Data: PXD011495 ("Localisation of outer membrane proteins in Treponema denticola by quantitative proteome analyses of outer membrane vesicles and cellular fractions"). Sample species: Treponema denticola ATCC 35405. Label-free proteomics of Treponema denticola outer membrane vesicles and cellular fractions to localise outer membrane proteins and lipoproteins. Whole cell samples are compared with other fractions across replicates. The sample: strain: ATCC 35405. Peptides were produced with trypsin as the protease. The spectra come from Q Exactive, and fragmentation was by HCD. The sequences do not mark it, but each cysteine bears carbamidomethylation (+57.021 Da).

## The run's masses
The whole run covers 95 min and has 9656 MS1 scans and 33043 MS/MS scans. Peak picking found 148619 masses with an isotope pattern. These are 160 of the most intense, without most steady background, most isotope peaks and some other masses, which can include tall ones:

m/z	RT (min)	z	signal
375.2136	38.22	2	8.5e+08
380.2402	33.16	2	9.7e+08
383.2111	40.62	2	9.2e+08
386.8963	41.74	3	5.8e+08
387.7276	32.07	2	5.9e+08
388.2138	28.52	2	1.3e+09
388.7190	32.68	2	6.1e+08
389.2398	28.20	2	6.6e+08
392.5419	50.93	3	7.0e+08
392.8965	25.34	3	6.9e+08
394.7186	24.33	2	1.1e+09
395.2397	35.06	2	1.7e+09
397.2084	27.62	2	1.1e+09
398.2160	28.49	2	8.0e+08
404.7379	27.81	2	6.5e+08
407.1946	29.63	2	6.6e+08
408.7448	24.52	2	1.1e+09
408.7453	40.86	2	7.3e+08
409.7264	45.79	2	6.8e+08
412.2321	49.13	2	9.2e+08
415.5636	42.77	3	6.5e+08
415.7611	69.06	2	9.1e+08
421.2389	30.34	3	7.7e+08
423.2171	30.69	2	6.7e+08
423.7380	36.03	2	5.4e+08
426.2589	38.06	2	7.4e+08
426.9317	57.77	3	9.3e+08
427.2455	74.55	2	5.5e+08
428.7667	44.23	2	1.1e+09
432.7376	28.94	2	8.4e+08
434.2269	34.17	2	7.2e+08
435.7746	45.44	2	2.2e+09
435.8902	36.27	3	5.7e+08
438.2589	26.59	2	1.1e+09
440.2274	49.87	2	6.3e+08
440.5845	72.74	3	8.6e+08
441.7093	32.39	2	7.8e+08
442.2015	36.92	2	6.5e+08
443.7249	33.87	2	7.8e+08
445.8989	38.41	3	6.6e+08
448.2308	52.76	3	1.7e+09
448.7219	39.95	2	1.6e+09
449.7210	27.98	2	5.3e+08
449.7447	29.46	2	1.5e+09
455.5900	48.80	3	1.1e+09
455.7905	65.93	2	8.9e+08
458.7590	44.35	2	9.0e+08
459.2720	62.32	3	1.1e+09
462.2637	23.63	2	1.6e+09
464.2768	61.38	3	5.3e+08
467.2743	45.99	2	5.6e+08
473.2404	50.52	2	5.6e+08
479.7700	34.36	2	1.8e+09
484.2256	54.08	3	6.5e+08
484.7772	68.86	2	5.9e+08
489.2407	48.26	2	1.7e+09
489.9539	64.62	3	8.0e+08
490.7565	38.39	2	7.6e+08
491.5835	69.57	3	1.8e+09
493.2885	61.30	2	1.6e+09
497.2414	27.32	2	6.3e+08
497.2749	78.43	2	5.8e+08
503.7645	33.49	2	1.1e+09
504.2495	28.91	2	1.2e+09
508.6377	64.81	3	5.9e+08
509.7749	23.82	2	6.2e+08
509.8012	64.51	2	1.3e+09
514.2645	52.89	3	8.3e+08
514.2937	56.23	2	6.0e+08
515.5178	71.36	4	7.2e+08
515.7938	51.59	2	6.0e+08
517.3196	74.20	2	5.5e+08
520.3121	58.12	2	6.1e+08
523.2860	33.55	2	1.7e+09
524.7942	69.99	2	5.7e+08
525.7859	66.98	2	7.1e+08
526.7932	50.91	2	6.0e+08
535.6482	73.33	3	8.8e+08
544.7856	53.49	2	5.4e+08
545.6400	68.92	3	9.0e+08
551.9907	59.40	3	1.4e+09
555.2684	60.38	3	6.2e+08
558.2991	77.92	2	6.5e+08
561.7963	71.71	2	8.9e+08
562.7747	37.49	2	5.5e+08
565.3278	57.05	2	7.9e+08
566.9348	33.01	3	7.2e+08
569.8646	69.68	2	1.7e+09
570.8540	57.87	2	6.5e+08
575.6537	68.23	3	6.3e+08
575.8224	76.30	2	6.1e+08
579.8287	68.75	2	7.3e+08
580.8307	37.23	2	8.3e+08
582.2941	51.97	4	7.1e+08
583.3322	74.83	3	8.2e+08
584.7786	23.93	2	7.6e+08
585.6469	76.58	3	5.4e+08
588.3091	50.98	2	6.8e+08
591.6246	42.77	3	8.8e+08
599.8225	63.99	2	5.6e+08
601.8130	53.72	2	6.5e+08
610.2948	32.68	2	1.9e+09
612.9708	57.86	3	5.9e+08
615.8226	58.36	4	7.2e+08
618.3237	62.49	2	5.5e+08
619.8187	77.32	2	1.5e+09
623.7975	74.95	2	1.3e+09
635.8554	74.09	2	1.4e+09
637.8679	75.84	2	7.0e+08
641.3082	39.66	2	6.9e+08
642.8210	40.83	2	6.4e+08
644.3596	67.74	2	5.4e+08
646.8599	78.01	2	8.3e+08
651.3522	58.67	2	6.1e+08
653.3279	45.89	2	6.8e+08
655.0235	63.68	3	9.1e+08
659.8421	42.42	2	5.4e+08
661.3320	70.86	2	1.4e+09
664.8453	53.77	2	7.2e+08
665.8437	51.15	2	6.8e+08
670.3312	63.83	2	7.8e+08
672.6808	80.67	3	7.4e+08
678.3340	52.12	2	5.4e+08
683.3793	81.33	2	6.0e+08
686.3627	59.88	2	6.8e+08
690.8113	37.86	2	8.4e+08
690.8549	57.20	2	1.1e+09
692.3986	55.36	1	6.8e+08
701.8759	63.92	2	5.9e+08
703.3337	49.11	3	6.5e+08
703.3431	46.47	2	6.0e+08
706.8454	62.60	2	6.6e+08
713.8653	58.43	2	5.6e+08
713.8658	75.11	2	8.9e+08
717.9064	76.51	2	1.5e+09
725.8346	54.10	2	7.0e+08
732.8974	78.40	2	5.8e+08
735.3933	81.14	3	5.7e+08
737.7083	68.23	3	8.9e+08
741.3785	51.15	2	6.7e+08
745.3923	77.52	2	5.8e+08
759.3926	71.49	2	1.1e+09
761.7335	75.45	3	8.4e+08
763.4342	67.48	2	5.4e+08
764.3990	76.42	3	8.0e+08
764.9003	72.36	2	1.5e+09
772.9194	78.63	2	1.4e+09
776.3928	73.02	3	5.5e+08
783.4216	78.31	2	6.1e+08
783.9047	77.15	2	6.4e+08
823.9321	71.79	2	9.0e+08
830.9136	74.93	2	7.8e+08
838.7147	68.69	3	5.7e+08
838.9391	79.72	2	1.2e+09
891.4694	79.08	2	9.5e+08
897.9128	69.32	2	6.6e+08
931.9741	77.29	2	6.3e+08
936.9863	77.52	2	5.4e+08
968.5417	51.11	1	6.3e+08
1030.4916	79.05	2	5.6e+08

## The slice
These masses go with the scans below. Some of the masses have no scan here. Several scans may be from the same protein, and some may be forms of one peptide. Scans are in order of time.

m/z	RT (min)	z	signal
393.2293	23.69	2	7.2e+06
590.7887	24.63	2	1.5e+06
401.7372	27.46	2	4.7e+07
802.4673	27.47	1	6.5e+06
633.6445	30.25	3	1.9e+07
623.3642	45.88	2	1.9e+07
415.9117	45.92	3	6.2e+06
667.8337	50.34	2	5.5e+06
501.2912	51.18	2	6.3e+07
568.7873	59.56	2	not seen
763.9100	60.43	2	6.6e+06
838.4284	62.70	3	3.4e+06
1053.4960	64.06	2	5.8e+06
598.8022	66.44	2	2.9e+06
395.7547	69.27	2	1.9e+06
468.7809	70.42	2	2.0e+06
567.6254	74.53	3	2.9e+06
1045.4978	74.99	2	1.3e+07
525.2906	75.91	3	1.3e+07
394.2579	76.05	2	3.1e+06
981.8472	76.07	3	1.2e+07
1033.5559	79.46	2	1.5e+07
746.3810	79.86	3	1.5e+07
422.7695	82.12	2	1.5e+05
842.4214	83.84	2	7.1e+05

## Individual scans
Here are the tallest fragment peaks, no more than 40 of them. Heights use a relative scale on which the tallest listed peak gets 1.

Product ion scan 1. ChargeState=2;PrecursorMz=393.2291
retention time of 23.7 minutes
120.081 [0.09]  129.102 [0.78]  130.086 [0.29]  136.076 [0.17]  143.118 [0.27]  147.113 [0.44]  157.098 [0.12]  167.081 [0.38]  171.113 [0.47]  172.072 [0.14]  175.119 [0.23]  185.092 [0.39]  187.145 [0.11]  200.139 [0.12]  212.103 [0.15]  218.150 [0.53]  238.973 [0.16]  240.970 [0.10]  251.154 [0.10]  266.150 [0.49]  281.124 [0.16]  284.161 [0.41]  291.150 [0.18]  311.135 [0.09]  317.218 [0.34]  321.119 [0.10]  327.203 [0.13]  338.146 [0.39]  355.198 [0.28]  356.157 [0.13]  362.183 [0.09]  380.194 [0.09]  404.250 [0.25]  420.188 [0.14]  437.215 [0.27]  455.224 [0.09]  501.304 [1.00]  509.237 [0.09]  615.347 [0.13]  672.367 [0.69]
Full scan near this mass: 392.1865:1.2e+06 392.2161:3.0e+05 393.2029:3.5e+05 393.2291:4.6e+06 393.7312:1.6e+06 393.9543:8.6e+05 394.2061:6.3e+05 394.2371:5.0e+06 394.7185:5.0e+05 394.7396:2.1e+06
Peptide call: IGNPSVAK, secure
Fragment annotation: 129.102 [y1-H2O], 130.086 [y1-NH3], 143.118 [a2], 147.113 [y1], 157.098 [int. PS-CO], 167.081 [int. PS-H2O], 171.113 [b2], 172.072 [int. GN], 185.092 [int. PS], 200.139 [y2-H2O], 212.103 [int. NP], 218.150 [y2], 251.154 [y5^2], 266.150 [int. PSV-H2O], 284.161 [int. PSV], 317.218 [y3], 355.198 [int. PSVA], 356.157 [int. GNPS], 404.250 [y4], 501.304 [y5], 615.347 [y6], 672.367 [y7]

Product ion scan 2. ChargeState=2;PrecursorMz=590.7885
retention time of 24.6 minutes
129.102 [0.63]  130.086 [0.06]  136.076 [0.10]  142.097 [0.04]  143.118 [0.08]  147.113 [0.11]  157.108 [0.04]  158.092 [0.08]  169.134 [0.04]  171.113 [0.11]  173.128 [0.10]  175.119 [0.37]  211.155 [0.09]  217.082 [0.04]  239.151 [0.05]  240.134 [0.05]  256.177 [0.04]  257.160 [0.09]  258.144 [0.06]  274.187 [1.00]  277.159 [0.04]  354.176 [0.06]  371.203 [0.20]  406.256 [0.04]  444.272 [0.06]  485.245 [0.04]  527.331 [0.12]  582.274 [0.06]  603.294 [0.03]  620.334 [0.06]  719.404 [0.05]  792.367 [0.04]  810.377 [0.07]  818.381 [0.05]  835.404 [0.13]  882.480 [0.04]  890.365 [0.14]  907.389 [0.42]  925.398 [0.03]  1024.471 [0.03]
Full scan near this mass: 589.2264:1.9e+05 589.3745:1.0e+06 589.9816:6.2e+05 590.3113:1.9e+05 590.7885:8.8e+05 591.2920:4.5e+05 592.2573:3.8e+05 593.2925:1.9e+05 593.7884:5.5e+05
Peptide call: RVDNYSGDVR, secure
Fragment annotation: 136.076 [immonium Y], 157.108 [y1-H2O], 158.092 [y1-NH3], 175.119 [y1], 239.151 [b2-NH3], 256.177 [b2], 257.160 [y2-NH3], 274.187 [y2], 354.176 [b3-NH3], 371.203 [b3], 485.245 [b4], 582.274 [prec-NH3^2], 792.367 [b7], 810.377 [y7], 890.365 [b8-NH3], 907.389 [b8], 925.398 [y8], 1024.471 [y9]

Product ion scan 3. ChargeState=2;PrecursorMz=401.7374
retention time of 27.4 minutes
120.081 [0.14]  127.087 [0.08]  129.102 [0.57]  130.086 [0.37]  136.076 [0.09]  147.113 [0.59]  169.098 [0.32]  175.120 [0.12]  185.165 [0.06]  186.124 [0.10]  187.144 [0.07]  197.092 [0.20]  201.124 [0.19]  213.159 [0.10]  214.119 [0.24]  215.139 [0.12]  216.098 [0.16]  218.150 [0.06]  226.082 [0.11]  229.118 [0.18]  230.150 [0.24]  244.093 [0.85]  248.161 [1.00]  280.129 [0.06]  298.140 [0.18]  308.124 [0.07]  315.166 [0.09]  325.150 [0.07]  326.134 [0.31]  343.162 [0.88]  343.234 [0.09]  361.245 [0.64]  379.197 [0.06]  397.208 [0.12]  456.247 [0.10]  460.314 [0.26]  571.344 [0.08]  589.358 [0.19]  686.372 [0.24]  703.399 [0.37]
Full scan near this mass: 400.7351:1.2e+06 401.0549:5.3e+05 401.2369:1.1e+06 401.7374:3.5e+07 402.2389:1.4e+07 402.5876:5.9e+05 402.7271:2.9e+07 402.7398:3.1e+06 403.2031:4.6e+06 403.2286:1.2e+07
Peptide call: VNEVLTK, secure
Fragment annotation: 129.102 [y1-H2O], 130.086 [y1-NH3], 147.113 [y1], 185.165 [int. VL-CO], 186.124 [a2], 187.144 [int. LT-CO], 197.092 [b2-NH3], 201.124 [int. EV-CO], 213.159 [int. VL], 214.119 [b2], 215.139 [int. LT], 216.098 [int. NE-CO], 226.082 [int. NE-H2O], 229.118 [int. EV], 230.150 [y2-H2O], 244.093 [int. NE], 248.161 [y2], 315.166 [a3], 325.150 [b3-H2O], 326.134 [b3-NH3], 343.162 [b3], 343.234 [y3-H2O], 361.245 [y3], 456.247 [int. NEVL], 460.314 [y4], 571.344 [y5-H2O], 589.358 [y5], 686.372 [y6-NH3], 703.399 [y6]

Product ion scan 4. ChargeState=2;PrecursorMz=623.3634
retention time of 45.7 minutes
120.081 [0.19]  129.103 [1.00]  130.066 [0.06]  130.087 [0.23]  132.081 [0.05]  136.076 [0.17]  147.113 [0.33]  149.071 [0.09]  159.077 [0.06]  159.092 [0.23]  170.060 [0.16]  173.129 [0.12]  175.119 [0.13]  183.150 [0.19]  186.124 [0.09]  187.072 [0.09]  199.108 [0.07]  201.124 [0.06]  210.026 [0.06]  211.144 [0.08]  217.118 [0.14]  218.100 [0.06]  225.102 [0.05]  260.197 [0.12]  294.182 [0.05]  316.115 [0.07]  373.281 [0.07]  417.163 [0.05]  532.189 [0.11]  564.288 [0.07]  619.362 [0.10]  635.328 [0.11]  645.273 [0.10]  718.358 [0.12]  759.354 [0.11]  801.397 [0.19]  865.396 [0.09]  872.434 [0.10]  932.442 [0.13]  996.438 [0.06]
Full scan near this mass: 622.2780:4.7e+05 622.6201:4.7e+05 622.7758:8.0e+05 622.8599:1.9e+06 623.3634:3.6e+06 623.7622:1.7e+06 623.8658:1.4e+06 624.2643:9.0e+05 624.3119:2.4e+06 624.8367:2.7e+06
Peptide call: KGTFGKPLTVTP, probable / KVDTGEEIILK selected as M+1, outside chance
The fragments do not clearly separate these candidates.
Fragment annotation for the leading candidate: 120.081 [immonium F], 186.124 [b2], 199.108 [y2-H2O], 217.118 [y2], 619.362 [b6]

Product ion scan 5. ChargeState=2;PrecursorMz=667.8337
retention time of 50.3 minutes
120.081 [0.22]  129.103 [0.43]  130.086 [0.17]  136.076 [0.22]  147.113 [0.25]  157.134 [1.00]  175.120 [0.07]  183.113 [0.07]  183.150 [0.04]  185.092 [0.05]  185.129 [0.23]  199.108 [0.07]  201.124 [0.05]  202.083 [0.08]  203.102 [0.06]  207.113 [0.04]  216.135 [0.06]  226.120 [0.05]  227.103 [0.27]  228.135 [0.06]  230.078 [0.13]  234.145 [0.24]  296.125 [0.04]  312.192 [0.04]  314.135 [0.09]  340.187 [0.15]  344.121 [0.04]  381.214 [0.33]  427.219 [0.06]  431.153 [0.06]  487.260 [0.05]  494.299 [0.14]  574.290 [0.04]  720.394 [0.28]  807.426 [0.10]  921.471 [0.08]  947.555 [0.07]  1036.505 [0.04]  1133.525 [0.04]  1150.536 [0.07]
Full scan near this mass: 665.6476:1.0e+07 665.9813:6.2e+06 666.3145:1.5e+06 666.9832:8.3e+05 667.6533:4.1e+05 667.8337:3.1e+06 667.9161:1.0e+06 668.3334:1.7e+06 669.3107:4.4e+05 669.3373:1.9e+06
Peptide call: AINDNSPEIFSK, secure
Fragment annotation: 120.081 [immonium F], 129.103 [y1-H2O], 130.086 [y1-NH3], 147.113 [y1], 157.134 [a2], 185.092 [int. SP], 185.129 [b2], 199.108 [int. PE-CO], 202.083 [int. NS], 216.135 [y2-H2O], 227.103 [int. PE], 228.135 [int. IN], 230.078 [int. ND], 234.145 [y2], 296.125 [int. SPE-H2O], 314.135 [int. SPE], 340.187 [int. PEI], 344.121 [int. NDN], 381.214 [y3], 427.219 [int. SPEI], 431.153 [int. NDNS], 494.299 [y4], 574.290 [int. PEIFS], 720.394 [y6], 807.426 [y7], 921.471 [y8], 1036.505 [y9], 1150.536 [y10]

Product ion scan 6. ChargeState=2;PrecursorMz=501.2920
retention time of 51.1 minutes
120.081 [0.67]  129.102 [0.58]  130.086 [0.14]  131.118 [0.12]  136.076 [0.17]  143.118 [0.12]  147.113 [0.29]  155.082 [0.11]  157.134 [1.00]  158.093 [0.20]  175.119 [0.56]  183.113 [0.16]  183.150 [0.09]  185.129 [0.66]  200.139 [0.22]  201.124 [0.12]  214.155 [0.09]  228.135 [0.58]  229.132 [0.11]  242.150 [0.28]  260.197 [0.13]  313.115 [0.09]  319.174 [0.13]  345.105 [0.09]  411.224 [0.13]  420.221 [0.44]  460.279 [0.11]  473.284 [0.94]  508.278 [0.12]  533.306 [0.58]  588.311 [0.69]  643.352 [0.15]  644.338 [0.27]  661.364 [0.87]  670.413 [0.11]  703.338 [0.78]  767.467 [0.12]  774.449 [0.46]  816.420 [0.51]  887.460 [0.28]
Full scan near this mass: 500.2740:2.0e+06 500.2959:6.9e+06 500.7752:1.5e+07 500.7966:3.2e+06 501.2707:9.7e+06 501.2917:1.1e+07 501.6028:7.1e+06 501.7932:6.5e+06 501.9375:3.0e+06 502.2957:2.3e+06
Peptide call: GGIIQLTGSR, secure
Fragment annotation: 158.093 [y1-NH3], 175.119 [y1], 200.139 [a3], 228.135 [b3], 319.174 [y3], 420.221 [y4], 533.306 [y5], 643.352 [y6-H2O], 644.338 [y6-NH3], 661.364 [y6], 774.449 [y7]

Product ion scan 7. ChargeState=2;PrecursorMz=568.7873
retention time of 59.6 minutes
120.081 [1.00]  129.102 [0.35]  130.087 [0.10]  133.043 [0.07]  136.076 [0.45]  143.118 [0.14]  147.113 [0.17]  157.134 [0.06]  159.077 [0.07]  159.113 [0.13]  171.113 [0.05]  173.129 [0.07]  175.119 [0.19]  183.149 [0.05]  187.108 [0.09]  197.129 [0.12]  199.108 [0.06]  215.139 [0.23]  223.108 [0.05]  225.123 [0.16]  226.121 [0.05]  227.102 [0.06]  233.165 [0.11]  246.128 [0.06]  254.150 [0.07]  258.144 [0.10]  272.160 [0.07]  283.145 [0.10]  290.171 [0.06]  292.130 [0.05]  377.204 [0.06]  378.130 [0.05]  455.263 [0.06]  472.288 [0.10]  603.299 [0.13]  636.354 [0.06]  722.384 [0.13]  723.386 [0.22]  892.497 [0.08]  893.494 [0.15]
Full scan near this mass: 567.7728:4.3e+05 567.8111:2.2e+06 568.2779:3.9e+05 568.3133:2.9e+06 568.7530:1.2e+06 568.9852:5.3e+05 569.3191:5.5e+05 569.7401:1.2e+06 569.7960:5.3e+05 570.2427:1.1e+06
Peptide call: LFCLPETEK, probable
Fragment annotation: 120.081 [immonium F], 129.102 [y1-H2O], 130.087 [y1-NH3], 133.043 [immonium C(cam)], 147.113 [y1], 233.165 [a2], 258.144 [y2-H2O], 377.204 [y3], 603.299 [y5]

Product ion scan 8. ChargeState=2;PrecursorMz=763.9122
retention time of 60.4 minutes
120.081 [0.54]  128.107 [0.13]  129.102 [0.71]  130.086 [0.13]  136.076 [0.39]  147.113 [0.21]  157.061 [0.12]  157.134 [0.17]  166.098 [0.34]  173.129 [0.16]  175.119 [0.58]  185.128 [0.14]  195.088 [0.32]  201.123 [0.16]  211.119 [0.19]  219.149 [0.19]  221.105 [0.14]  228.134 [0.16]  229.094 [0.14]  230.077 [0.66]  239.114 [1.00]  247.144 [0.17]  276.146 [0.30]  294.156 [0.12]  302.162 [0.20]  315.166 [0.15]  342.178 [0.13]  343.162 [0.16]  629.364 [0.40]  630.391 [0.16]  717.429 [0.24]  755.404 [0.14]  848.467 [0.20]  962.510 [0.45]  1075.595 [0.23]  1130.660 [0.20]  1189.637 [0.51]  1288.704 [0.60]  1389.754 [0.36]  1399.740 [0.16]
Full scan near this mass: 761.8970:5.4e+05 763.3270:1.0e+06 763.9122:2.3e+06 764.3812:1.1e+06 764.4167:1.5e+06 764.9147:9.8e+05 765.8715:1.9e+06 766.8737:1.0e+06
Peptide call: HTVNLNMSAGTLLR, secure
Fragment annotation: 173.129 [int. TV-CO], 175.119 [y1], 201.123 [int. TV], 211.119 [a2], 221.105 [b2-H2O], 228.134 [int. NL], 239.114 [b2], 315.166 [int. TVN], 342.178 [int. NLN], 630.391 [y6], 717.429 [y7], 848.467 [y8], 962.510 [y9], 1075.595 [y10], 1189.637 [y11], 1288.704 [y12], 1389.754 [y13]

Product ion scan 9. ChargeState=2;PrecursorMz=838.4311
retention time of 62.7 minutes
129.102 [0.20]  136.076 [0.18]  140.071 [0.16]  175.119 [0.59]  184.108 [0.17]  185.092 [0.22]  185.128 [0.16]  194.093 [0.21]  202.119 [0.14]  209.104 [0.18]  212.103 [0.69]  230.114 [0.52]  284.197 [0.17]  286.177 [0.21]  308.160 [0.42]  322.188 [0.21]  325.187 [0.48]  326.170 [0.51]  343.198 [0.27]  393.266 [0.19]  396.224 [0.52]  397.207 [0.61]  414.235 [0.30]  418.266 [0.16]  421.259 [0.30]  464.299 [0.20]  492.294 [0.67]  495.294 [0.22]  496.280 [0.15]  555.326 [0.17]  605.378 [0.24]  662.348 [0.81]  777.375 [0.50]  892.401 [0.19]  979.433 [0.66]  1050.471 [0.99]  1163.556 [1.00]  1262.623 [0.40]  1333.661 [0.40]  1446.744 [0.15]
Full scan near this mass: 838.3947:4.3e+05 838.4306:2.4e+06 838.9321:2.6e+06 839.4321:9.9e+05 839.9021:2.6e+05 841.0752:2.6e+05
Peptide call: QTIAVLASDDSSALER, secure
Fragment annotation: 175.119 [y1], 185.128 [int. IA], 202.119 [a2], 212.103 [b2-H2O], 230.114 [b2], 284.197 [int. IAV], 286.177 [int. TIA], 325.187 [b3-H2O], 326.170 [b3-NH3], 343.198 [b3], 396.224 [b4-H2O], 397.207 [b4-NH3], 414.235 [b4], 495.294 [b5-H2O], 496.280 [b5-NH3], 662.348 [y6], 777.375 [y7], 892.401 [y8], 979.433 [y9], 1050.471 [y10], 1163.556 [y11], 1262.623 [y12], 1333.661 [y13], 1446.744 [y14]

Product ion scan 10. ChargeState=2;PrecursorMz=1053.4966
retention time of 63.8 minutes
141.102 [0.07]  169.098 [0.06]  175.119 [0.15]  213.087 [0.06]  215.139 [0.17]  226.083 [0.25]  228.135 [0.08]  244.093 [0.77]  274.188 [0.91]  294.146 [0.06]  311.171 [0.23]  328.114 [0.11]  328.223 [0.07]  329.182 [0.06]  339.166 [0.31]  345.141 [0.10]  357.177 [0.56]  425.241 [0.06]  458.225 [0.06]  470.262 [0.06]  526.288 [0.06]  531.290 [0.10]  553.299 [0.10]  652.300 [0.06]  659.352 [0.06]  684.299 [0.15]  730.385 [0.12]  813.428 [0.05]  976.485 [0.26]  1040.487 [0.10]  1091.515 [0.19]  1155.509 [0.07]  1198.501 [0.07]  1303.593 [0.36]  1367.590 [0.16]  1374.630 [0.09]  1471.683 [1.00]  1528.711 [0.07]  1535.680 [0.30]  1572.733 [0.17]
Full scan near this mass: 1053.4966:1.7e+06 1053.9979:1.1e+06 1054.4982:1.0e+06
Peptide call: ENLLTPAPDDYM(ox)AQAADVR, secure
Fragment annotation: 141.102 [int. PA-CO], 169.098 [int. PA], 175.119 [y1], 213.087 [int. PD], 215.139 [int. LT], 226.083 [b2-H2O], 228.135 [int. NL], 244.093 [b2], 274.188 [y2], 328.114 [int. PDD], 328.223 [int. LLT], 329.182 [a3], 339.166 [b3-H2O], 357.177 [b3], 470.262 [b4], 531.290 [y5], 553.299 [b5-H2O], 652.300 [y12-CH4SO^2], 659.352 [y6], 684.299 [y12^2], 730.385 [y7], 813.428 [y8-CH4SO], 976.485 [y9-CH4SO], 1040.487 [y9], 1091.515 [y10-CH4SO], 1155.509 [y10], 1303.593 [y12-CH4SO], 1367.590 [y12], 1374.630 [y13-CH4SO], 1471.683 [y14-CH4SO], 1535.680 [y14], 1572.733 [y15-CH4SO]

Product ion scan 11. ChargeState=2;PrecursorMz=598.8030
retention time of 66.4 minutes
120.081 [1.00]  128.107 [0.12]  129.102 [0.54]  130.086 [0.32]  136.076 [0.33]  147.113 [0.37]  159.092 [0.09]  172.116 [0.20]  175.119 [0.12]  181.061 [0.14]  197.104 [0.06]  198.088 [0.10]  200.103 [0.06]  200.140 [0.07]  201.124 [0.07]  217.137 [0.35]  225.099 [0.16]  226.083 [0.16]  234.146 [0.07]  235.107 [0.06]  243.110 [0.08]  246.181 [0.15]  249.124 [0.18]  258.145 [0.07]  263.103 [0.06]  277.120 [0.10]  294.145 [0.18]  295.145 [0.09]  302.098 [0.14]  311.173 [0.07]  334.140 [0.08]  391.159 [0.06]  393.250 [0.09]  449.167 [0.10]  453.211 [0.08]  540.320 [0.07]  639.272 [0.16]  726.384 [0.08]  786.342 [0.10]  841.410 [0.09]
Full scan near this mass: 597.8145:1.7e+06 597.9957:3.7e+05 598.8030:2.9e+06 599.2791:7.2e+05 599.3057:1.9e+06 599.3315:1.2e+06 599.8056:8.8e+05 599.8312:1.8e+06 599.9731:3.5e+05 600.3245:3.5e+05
Peptide call: QNIDADFFVK, secure
Fragment annotation: 120.081 [immonium F], 129.102 [y1-H2O], 130.086 [y1-NH3], 147.113 [y1], 225.099 [b2-H2O], 226.083 [b2-NH3], 235.107 [int. DF-CO], 243.110 [b2], 246.181 [y2], 263.103 [int. DF], 295.145 [int. FF], 302.098 [int. DAD], 334.140 [int. ADF], 393.250 [y3], 449.167 [int. DADF], 453.211 [b4-H2O], 540.320 [y4], 639.272 [b6-H2O], 726.384 [y6], 786.342 [b7-H2O], 841.410 [y7]

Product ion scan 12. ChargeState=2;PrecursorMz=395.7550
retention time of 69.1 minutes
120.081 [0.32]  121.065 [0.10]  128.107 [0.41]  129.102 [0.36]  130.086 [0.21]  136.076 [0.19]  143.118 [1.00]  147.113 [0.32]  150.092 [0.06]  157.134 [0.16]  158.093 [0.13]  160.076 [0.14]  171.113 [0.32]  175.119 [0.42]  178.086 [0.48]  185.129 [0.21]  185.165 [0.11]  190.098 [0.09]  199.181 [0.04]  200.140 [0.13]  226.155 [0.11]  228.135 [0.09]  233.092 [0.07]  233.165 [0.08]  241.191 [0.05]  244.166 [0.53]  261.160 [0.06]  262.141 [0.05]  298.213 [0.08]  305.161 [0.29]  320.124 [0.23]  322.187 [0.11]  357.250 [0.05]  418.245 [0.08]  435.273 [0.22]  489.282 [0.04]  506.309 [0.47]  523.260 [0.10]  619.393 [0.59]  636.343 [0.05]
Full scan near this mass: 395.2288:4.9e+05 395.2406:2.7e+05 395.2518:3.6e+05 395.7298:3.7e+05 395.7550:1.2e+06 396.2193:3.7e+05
Peptide call: AVLALFR selected as M+1, secure
Fragment annotation: 120.081 [immonium F], 143.118 [a2], 157.134 [int. LA-CO], 158.093 [y1-NH3], 171.113 [b2], 175.119 [y1], 185.129 [int. LA], 233.165 [int. LF-CO], 261.160 [int. LF], 298.213 [int. LAL], 305.161 [y2-NH3], 322.187 [y2], 418.245 [y3-NH3], 435.273 [y3], 489.282 [y4-NH3], 506.309 [y4], 619.393 [y5]

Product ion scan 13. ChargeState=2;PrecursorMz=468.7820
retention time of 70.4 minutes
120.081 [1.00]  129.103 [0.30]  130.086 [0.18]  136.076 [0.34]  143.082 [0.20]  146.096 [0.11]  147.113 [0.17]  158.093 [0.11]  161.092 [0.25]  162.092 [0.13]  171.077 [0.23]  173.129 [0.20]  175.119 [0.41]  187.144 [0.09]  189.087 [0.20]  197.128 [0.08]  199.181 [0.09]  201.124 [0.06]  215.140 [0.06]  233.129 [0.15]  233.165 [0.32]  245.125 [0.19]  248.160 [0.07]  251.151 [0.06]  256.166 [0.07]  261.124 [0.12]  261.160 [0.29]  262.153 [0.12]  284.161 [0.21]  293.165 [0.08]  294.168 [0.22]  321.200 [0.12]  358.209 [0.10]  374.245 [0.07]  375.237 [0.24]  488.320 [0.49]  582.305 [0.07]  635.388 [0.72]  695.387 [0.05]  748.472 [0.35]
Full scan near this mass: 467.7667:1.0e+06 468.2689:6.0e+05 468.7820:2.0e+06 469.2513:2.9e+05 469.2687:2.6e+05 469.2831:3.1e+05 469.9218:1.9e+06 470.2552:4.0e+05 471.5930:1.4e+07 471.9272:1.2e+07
Peptide call: STLFLLSR, secure
Fragment annotation: 120.081 [immonium F], 158.093 [y1-NH3], 161.092 [a2], 171.077 [b2-H2O], 173.129 [int. LS-CO], 175.119 [y1], 187.144 [int. TL-CO], 189.087 [b2], 197.128 [int. TL-H2O], 201.124 [int. LS], 215.140 [int. TL], 233.165 [int. LF-CO], 245.125 [y2-NH3], 261.160 [int. LF], 262.153 [y2], 284.161 [b3-H2O], 358.209 [y3-NH3], 374.245 [int. LFL], 375.237 [y3], 488.320 [y4], 635.388 [y5], 748.472 [y6]

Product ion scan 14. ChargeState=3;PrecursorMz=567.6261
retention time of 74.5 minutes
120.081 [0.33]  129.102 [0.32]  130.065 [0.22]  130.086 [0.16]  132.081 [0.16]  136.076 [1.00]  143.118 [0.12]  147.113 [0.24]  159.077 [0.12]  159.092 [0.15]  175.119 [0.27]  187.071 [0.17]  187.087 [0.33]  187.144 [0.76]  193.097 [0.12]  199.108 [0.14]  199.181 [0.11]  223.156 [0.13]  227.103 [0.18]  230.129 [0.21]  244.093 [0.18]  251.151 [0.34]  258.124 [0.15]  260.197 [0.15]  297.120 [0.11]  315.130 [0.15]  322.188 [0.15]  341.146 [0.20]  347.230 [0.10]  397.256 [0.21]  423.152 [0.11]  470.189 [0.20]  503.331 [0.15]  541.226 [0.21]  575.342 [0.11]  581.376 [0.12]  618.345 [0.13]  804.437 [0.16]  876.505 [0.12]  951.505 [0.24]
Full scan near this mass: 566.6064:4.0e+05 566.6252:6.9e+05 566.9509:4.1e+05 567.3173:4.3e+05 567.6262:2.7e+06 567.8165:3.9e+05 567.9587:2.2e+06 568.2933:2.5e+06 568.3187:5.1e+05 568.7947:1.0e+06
Peptide call: TIDSYGIFWDTVKR, probable
Fragment annotation: 120.081 [immonium F], 136.076 [immonium Y], 159.092 [immonium W], 175.119 [y1], 187.144 [a2], 423.152 [int. DSYG], 503.331 [y4], 804.437 [y6], 951.505 [y7]

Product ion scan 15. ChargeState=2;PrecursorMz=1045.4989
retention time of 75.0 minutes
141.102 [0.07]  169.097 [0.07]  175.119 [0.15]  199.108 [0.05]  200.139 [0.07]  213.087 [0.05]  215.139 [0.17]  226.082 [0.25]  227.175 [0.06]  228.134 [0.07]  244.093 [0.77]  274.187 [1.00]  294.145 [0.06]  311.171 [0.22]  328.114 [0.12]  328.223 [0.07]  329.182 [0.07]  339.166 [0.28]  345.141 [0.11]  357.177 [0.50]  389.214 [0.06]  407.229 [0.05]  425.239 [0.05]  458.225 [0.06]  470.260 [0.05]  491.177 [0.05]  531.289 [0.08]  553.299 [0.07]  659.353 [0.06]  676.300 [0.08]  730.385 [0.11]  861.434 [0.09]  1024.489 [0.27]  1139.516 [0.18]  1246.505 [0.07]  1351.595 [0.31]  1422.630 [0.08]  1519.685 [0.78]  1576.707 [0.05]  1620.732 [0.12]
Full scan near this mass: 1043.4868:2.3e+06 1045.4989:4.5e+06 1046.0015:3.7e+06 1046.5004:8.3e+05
Relative to scan 10, this peptide measures about 16.00 Da lighter. Recurring here: scan 10's b2, b3, b4, y1, y2, y5, y6 and y7. Shifted by that mass, divided by the ion's charge: that scan's y9 to 1024.489, y10 to 1139.516, y12 to 1351.595, y12^2 to 676.300, y14 to 1519.685.
Peptide call: ENLLTPAPDDYMAQAADVR, secure
Fragment annotation: 141.102 [int. PA-CO], 169.097 [int. PA], 175.119 [y1], 199.108 [int. TP], 200.139 [int. NL-CO], 213.087 [int. PD], 215.139 [int. LT], 226.082 [b2-H2O], 227.175 [int. LL], 228.134 [int. NL], 244.093 [b2], 274.187 [y2], 328.114 [int. PDD], 328.223 [int. LLT], 329.182 [a3], 339.166 [b3-H2O], 357.177 [b3], 389.214 [y3], 470.260 [b4], 491.177 [int. PDDY], 531.289 [y5], 553.299 [b5-H2O], 659.353 [y6], 676.300 [y12^2], 730.385 [y7], 1024.489 [y9], 1139.516 [y10], 1351.595 [y12], 1422.630 [y13], 1519.685 [y14], 1620.732 [y15]

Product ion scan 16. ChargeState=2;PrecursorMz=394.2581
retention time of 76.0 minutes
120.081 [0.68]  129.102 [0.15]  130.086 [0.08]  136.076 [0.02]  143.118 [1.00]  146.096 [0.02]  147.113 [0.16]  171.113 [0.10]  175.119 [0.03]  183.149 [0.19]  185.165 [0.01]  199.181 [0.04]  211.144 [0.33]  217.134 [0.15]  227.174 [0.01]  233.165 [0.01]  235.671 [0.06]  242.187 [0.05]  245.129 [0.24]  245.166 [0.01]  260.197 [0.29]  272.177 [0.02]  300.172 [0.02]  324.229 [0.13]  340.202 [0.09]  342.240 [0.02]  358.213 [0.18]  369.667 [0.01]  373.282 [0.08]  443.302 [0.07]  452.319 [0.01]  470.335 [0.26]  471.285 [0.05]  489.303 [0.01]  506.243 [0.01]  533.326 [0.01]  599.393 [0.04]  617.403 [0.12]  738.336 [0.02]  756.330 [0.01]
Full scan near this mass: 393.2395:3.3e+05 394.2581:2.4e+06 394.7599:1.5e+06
Peptide call: GIFPLLK, probable
Fragment annotation: 120.081 [immonium F], 129.102 [y1-H2O], 130.086 [y1-NH3], 143.118 [a2], 147.113 [y1], 171.113 [b2], 183.149 [int. PL-CO], 199.181 [int. LL-CO], 211.144 [int. PL], 217.134 [int. FP-CO], 227.174 [int. LL], 235.671 [y4^2], 242.187 [y2-H2O], 245.129 [int. FP], 260.197 [y2], 300.172 [b3-H2O], 324.229 [int. PLL], 358.213 [int. IFP], 373.282 [y3], 470.335 [y4], 617.403 [y5]

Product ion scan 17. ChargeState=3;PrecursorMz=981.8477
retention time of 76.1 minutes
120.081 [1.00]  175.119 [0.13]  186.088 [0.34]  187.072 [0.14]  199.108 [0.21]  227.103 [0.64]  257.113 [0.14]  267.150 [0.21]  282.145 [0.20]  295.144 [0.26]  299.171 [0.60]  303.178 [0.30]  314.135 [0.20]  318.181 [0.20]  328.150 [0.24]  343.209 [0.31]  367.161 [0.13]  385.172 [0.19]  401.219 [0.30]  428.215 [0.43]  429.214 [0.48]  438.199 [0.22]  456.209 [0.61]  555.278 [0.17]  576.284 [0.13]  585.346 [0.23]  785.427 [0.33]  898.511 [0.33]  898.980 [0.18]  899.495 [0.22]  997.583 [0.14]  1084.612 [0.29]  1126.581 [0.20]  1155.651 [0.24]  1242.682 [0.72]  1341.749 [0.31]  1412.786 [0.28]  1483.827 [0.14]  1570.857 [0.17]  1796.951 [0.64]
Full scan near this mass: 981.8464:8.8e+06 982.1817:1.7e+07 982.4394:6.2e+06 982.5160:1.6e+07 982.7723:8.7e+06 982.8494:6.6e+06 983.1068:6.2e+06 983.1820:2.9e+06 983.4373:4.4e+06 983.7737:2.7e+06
Peptide call: QGIFFVPETGAPESAAVSASVIAENKPAR, secure
Fragment annotation: 120.081 [immonium F], 175.119 [y1], 186.088 [b2], 199.108 [int. PE-CO], 227.103 [int. PE], 267.150 [int. FF-CO], 282.145 [b3-NH3], 295.144 [int. FF], 299.171 [b3], 314.135 [int. PES], 318.181 [int. GIF], 328.150 [int. PET], 343.209 [y3], 385.172 [int. PETG], 428.215 [int. IAEN], 429.214 [b4-NH3], 456.209 [int. PETGA], 555.278 [int. PESAAV], 576.284 [b5-NH3], 585.346 [y5], 785.427 [y7], 898.511 [y8], 898.980 [y18^2], 997.583 [y9], 1084.612 [y10], 1126.581 [y23^2], 1155.651 [y11], 1242.682 [y12], 1341.749 [y13], 1412.786 [y14], 1483.827 [y15], 1570.857 [y16], 1796.951 [y18]

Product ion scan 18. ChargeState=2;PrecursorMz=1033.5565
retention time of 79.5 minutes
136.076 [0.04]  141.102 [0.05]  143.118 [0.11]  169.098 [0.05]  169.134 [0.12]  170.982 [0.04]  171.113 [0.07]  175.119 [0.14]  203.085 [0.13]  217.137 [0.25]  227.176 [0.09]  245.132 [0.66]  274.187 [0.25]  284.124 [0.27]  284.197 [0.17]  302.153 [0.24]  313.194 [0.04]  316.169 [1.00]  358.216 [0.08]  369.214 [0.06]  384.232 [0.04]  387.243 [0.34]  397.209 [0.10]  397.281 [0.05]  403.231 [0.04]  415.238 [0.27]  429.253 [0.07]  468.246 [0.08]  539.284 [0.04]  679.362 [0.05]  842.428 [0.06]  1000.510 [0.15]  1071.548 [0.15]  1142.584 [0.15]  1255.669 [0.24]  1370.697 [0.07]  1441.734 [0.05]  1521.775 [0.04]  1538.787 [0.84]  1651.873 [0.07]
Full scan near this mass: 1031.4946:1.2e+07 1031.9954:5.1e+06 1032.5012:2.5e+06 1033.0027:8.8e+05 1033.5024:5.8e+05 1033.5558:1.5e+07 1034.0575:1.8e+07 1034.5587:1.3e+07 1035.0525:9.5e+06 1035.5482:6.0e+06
Peptide call: LMAVIPADLAAGTYYIEVR, secure
Fragment annotation: 136.076 [immonium Y], 141.102 [int. PA-CO], 143.118 [int. AV-CO], 169.098 [int. PA], 171.113 [int. AV], 175.119 [y1], 203.085 [int. MA], 217.137 [a2], 245.132 [b2], 274.187 [y2], 284.124 [int. PAD], 284.197 [int. AVI], 302.153 [int. MAV], 316.169 [b3], 387.243 [a4], 397.209 [int. IPAD], 403.231 [y3], 415.238 [b4], 468.246 [int. PADLA], 539.284 [int. PADLAA], 1000.510 [y8], 1071.548 [y9], 1142.584 [y10], 1255.669 [y11], 1370.697 [y12], 1441.734 [y13], 1538.787 [y14], 1651.873 [y15]

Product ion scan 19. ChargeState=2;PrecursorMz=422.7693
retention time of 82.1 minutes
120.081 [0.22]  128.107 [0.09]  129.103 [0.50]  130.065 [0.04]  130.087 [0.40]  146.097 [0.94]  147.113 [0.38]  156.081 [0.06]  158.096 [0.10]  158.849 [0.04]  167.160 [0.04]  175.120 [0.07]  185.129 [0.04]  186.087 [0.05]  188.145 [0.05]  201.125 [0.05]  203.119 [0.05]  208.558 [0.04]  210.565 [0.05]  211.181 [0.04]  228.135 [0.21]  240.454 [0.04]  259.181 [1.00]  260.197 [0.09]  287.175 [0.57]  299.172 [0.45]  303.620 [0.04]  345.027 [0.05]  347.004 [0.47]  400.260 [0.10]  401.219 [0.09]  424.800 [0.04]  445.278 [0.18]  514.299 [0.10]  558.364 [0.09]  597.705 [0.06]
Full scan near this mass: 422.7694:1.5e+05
Peptide call: (+26)-LFINALK, probable
Fragment annotation: 120.081 [immonium F], 129.103 [y1-H2O], 130.087 [y1-NH3], 147.113 [y1], 185.129 [int. AL], 186.087 [int. NA], 228.135 [int. IN], 259.181 [a2], 260.197 [y2], 287.175 [b2], 299.172 [int. INA], 400.260 [b3], 445.278 [y4], 514.299 [b4], 558.364 [y5]

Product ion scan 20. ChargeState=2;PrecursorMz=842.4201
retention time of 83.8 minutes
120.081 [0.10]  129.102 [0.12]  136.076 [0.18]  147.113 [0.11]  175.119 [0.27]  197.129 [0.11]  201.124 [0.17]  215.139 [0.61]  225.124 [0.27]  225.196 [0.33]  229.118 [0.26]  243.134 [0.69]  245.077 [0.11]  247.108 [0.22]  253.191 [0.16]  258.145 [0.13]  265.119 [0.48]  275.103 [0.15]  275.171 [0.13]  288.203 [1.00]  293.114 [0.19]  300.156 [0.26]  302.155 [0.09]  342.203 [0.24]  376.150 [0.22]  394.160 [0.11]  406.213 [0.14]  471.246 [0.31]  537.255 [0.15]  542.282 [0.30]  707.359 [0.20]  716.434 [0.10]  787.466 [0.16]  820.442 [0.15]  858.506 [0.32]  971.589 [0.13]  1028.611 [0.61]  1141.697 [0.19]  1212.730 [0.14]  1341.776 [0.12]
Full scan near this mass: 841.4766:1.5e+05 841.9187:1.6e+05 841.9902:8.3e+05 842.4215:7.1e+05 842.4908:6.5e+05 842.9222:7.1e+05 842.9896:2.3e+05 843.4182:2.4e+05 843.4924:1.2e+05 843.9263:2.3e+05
Peptide call: (ac)-SYTLDEIIGLMMQK, probable
Fragment annotation: 129.102 [y1-H2O], 136.076 [immonium Y], 147.113 [y1], 258.145 [y2-NH3], 265.119 [a2], 275.103 [b2-H2O], 275.171 [y2], 293.114 [b2], 302.155 [int. GLM], 376.150 [b3-H2O], 394.160 [b3], 406.213 [y3], 471.246 [int. LDEI], 537.255 [y4], 707.359 [y6], 820.442 [y7]

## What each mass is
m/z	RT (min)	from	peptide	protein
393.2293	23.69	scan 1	IGNPSVAK	LytR family transcriptional regulator (Q73LW6)
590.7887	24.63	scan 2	RVDNYSGDVR	Alpha-amylase family protein (Q73J97)
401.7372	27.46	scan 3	VNEVLTK	Uncharacterized protein (Q73NA8)
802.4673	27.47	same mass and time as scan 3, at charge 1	VNEVLTK	Uncharacterized protein (Q73NA8)
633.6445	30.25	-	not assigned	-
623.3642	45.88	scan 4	KGTFGKPLTVTP	Uncharacterized protein (Q73NA8)
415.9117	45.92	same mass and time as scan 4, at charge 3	KGTFGKPLTVTP	Uncharacterized protein (Q73NA8)
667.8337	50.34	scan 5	AINDNSPEIFSK	LytR family transcriptional regulator (Q73LW6)
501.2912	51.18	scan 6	GGIIQLTGSR	Uncharacterized protein (Q73NA8)
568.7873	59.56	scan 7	LFCLPETEK	Alpha-amylase family protein (Q73J97)
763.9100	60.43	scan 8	HTVNLNMSAGTLLR	Uncharacterized protein (Q73NA8)
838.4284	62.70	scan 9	QTIAVLASDDSSALER	LytR family transcriptional regulator (Q73LW6)
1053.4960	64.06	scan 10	ENLLTPAPDDYM(ox)AQAADVR	Uncharacterized protein (Q73NA8)
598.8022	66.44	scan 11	QNIDADFFVK	Alpha-amylase family protein (Q73J97)
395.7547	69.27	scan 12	AVLALFR selected as M+1	LytR family transcriptional regulator (Q73LW6)
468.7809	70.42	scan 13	STLFLLSR	Alpha-amylase family protein (Q73J97)
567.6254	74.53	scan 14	TIDSYGIFWDTVKR	Alpha-amylase family protein (Q73J97)
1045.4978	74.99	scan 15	ENLLTPAPDDYMAQAADVR	Uncharacterized protein (Q73NA8)
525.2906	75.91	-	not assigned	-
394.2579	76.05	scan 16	GIFPLLK	Alpha-amylase family protein (Q73J97)
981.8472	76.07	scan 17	QGIFFVPETGAPESAAVSASVIAENKPAR	Uncharacterized protein (Q73NA8)
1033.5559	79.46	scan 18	LMAVIPADLAAGTYYIEVR	Uncharacterized protein (Q73NA8)
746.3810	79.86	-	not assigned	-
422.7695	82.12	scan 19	(+26)-LFINALK	Alpha-amylase family protein (Q73J97)
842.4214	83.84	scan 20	(ac)-SYTLDEIIGLMMQK	Uncharacterized protein (Q73NA8)

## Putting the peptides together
- Scans 1, 5, 9 and 12: 4 peptides of LytR family transcriptional regulator (TDE_1746, Q73LW6). These scans cover residues 196-214, 281-296 and 345-352 of its 413 residues.
- Scans 2, 7, 11, 13, 14, 16 and 19: 7 peptides of Alpha-amylase family protein (TDE_2678, Q73J97). These scans cover residues 90-99, 188-201, 480-489, 728-734, 1015-1021 and 1077-1093 of its 1201 residues.
- Scans 3, 4, 6, 8, 10, 15, 17, 18 and 20: 8 peptides of Uncharacterized protein (TDE_1247, Q73NA8). These scans cover residues 8-40, 97-110, 141-157, 167-214 and 229-240 of its 240 residues.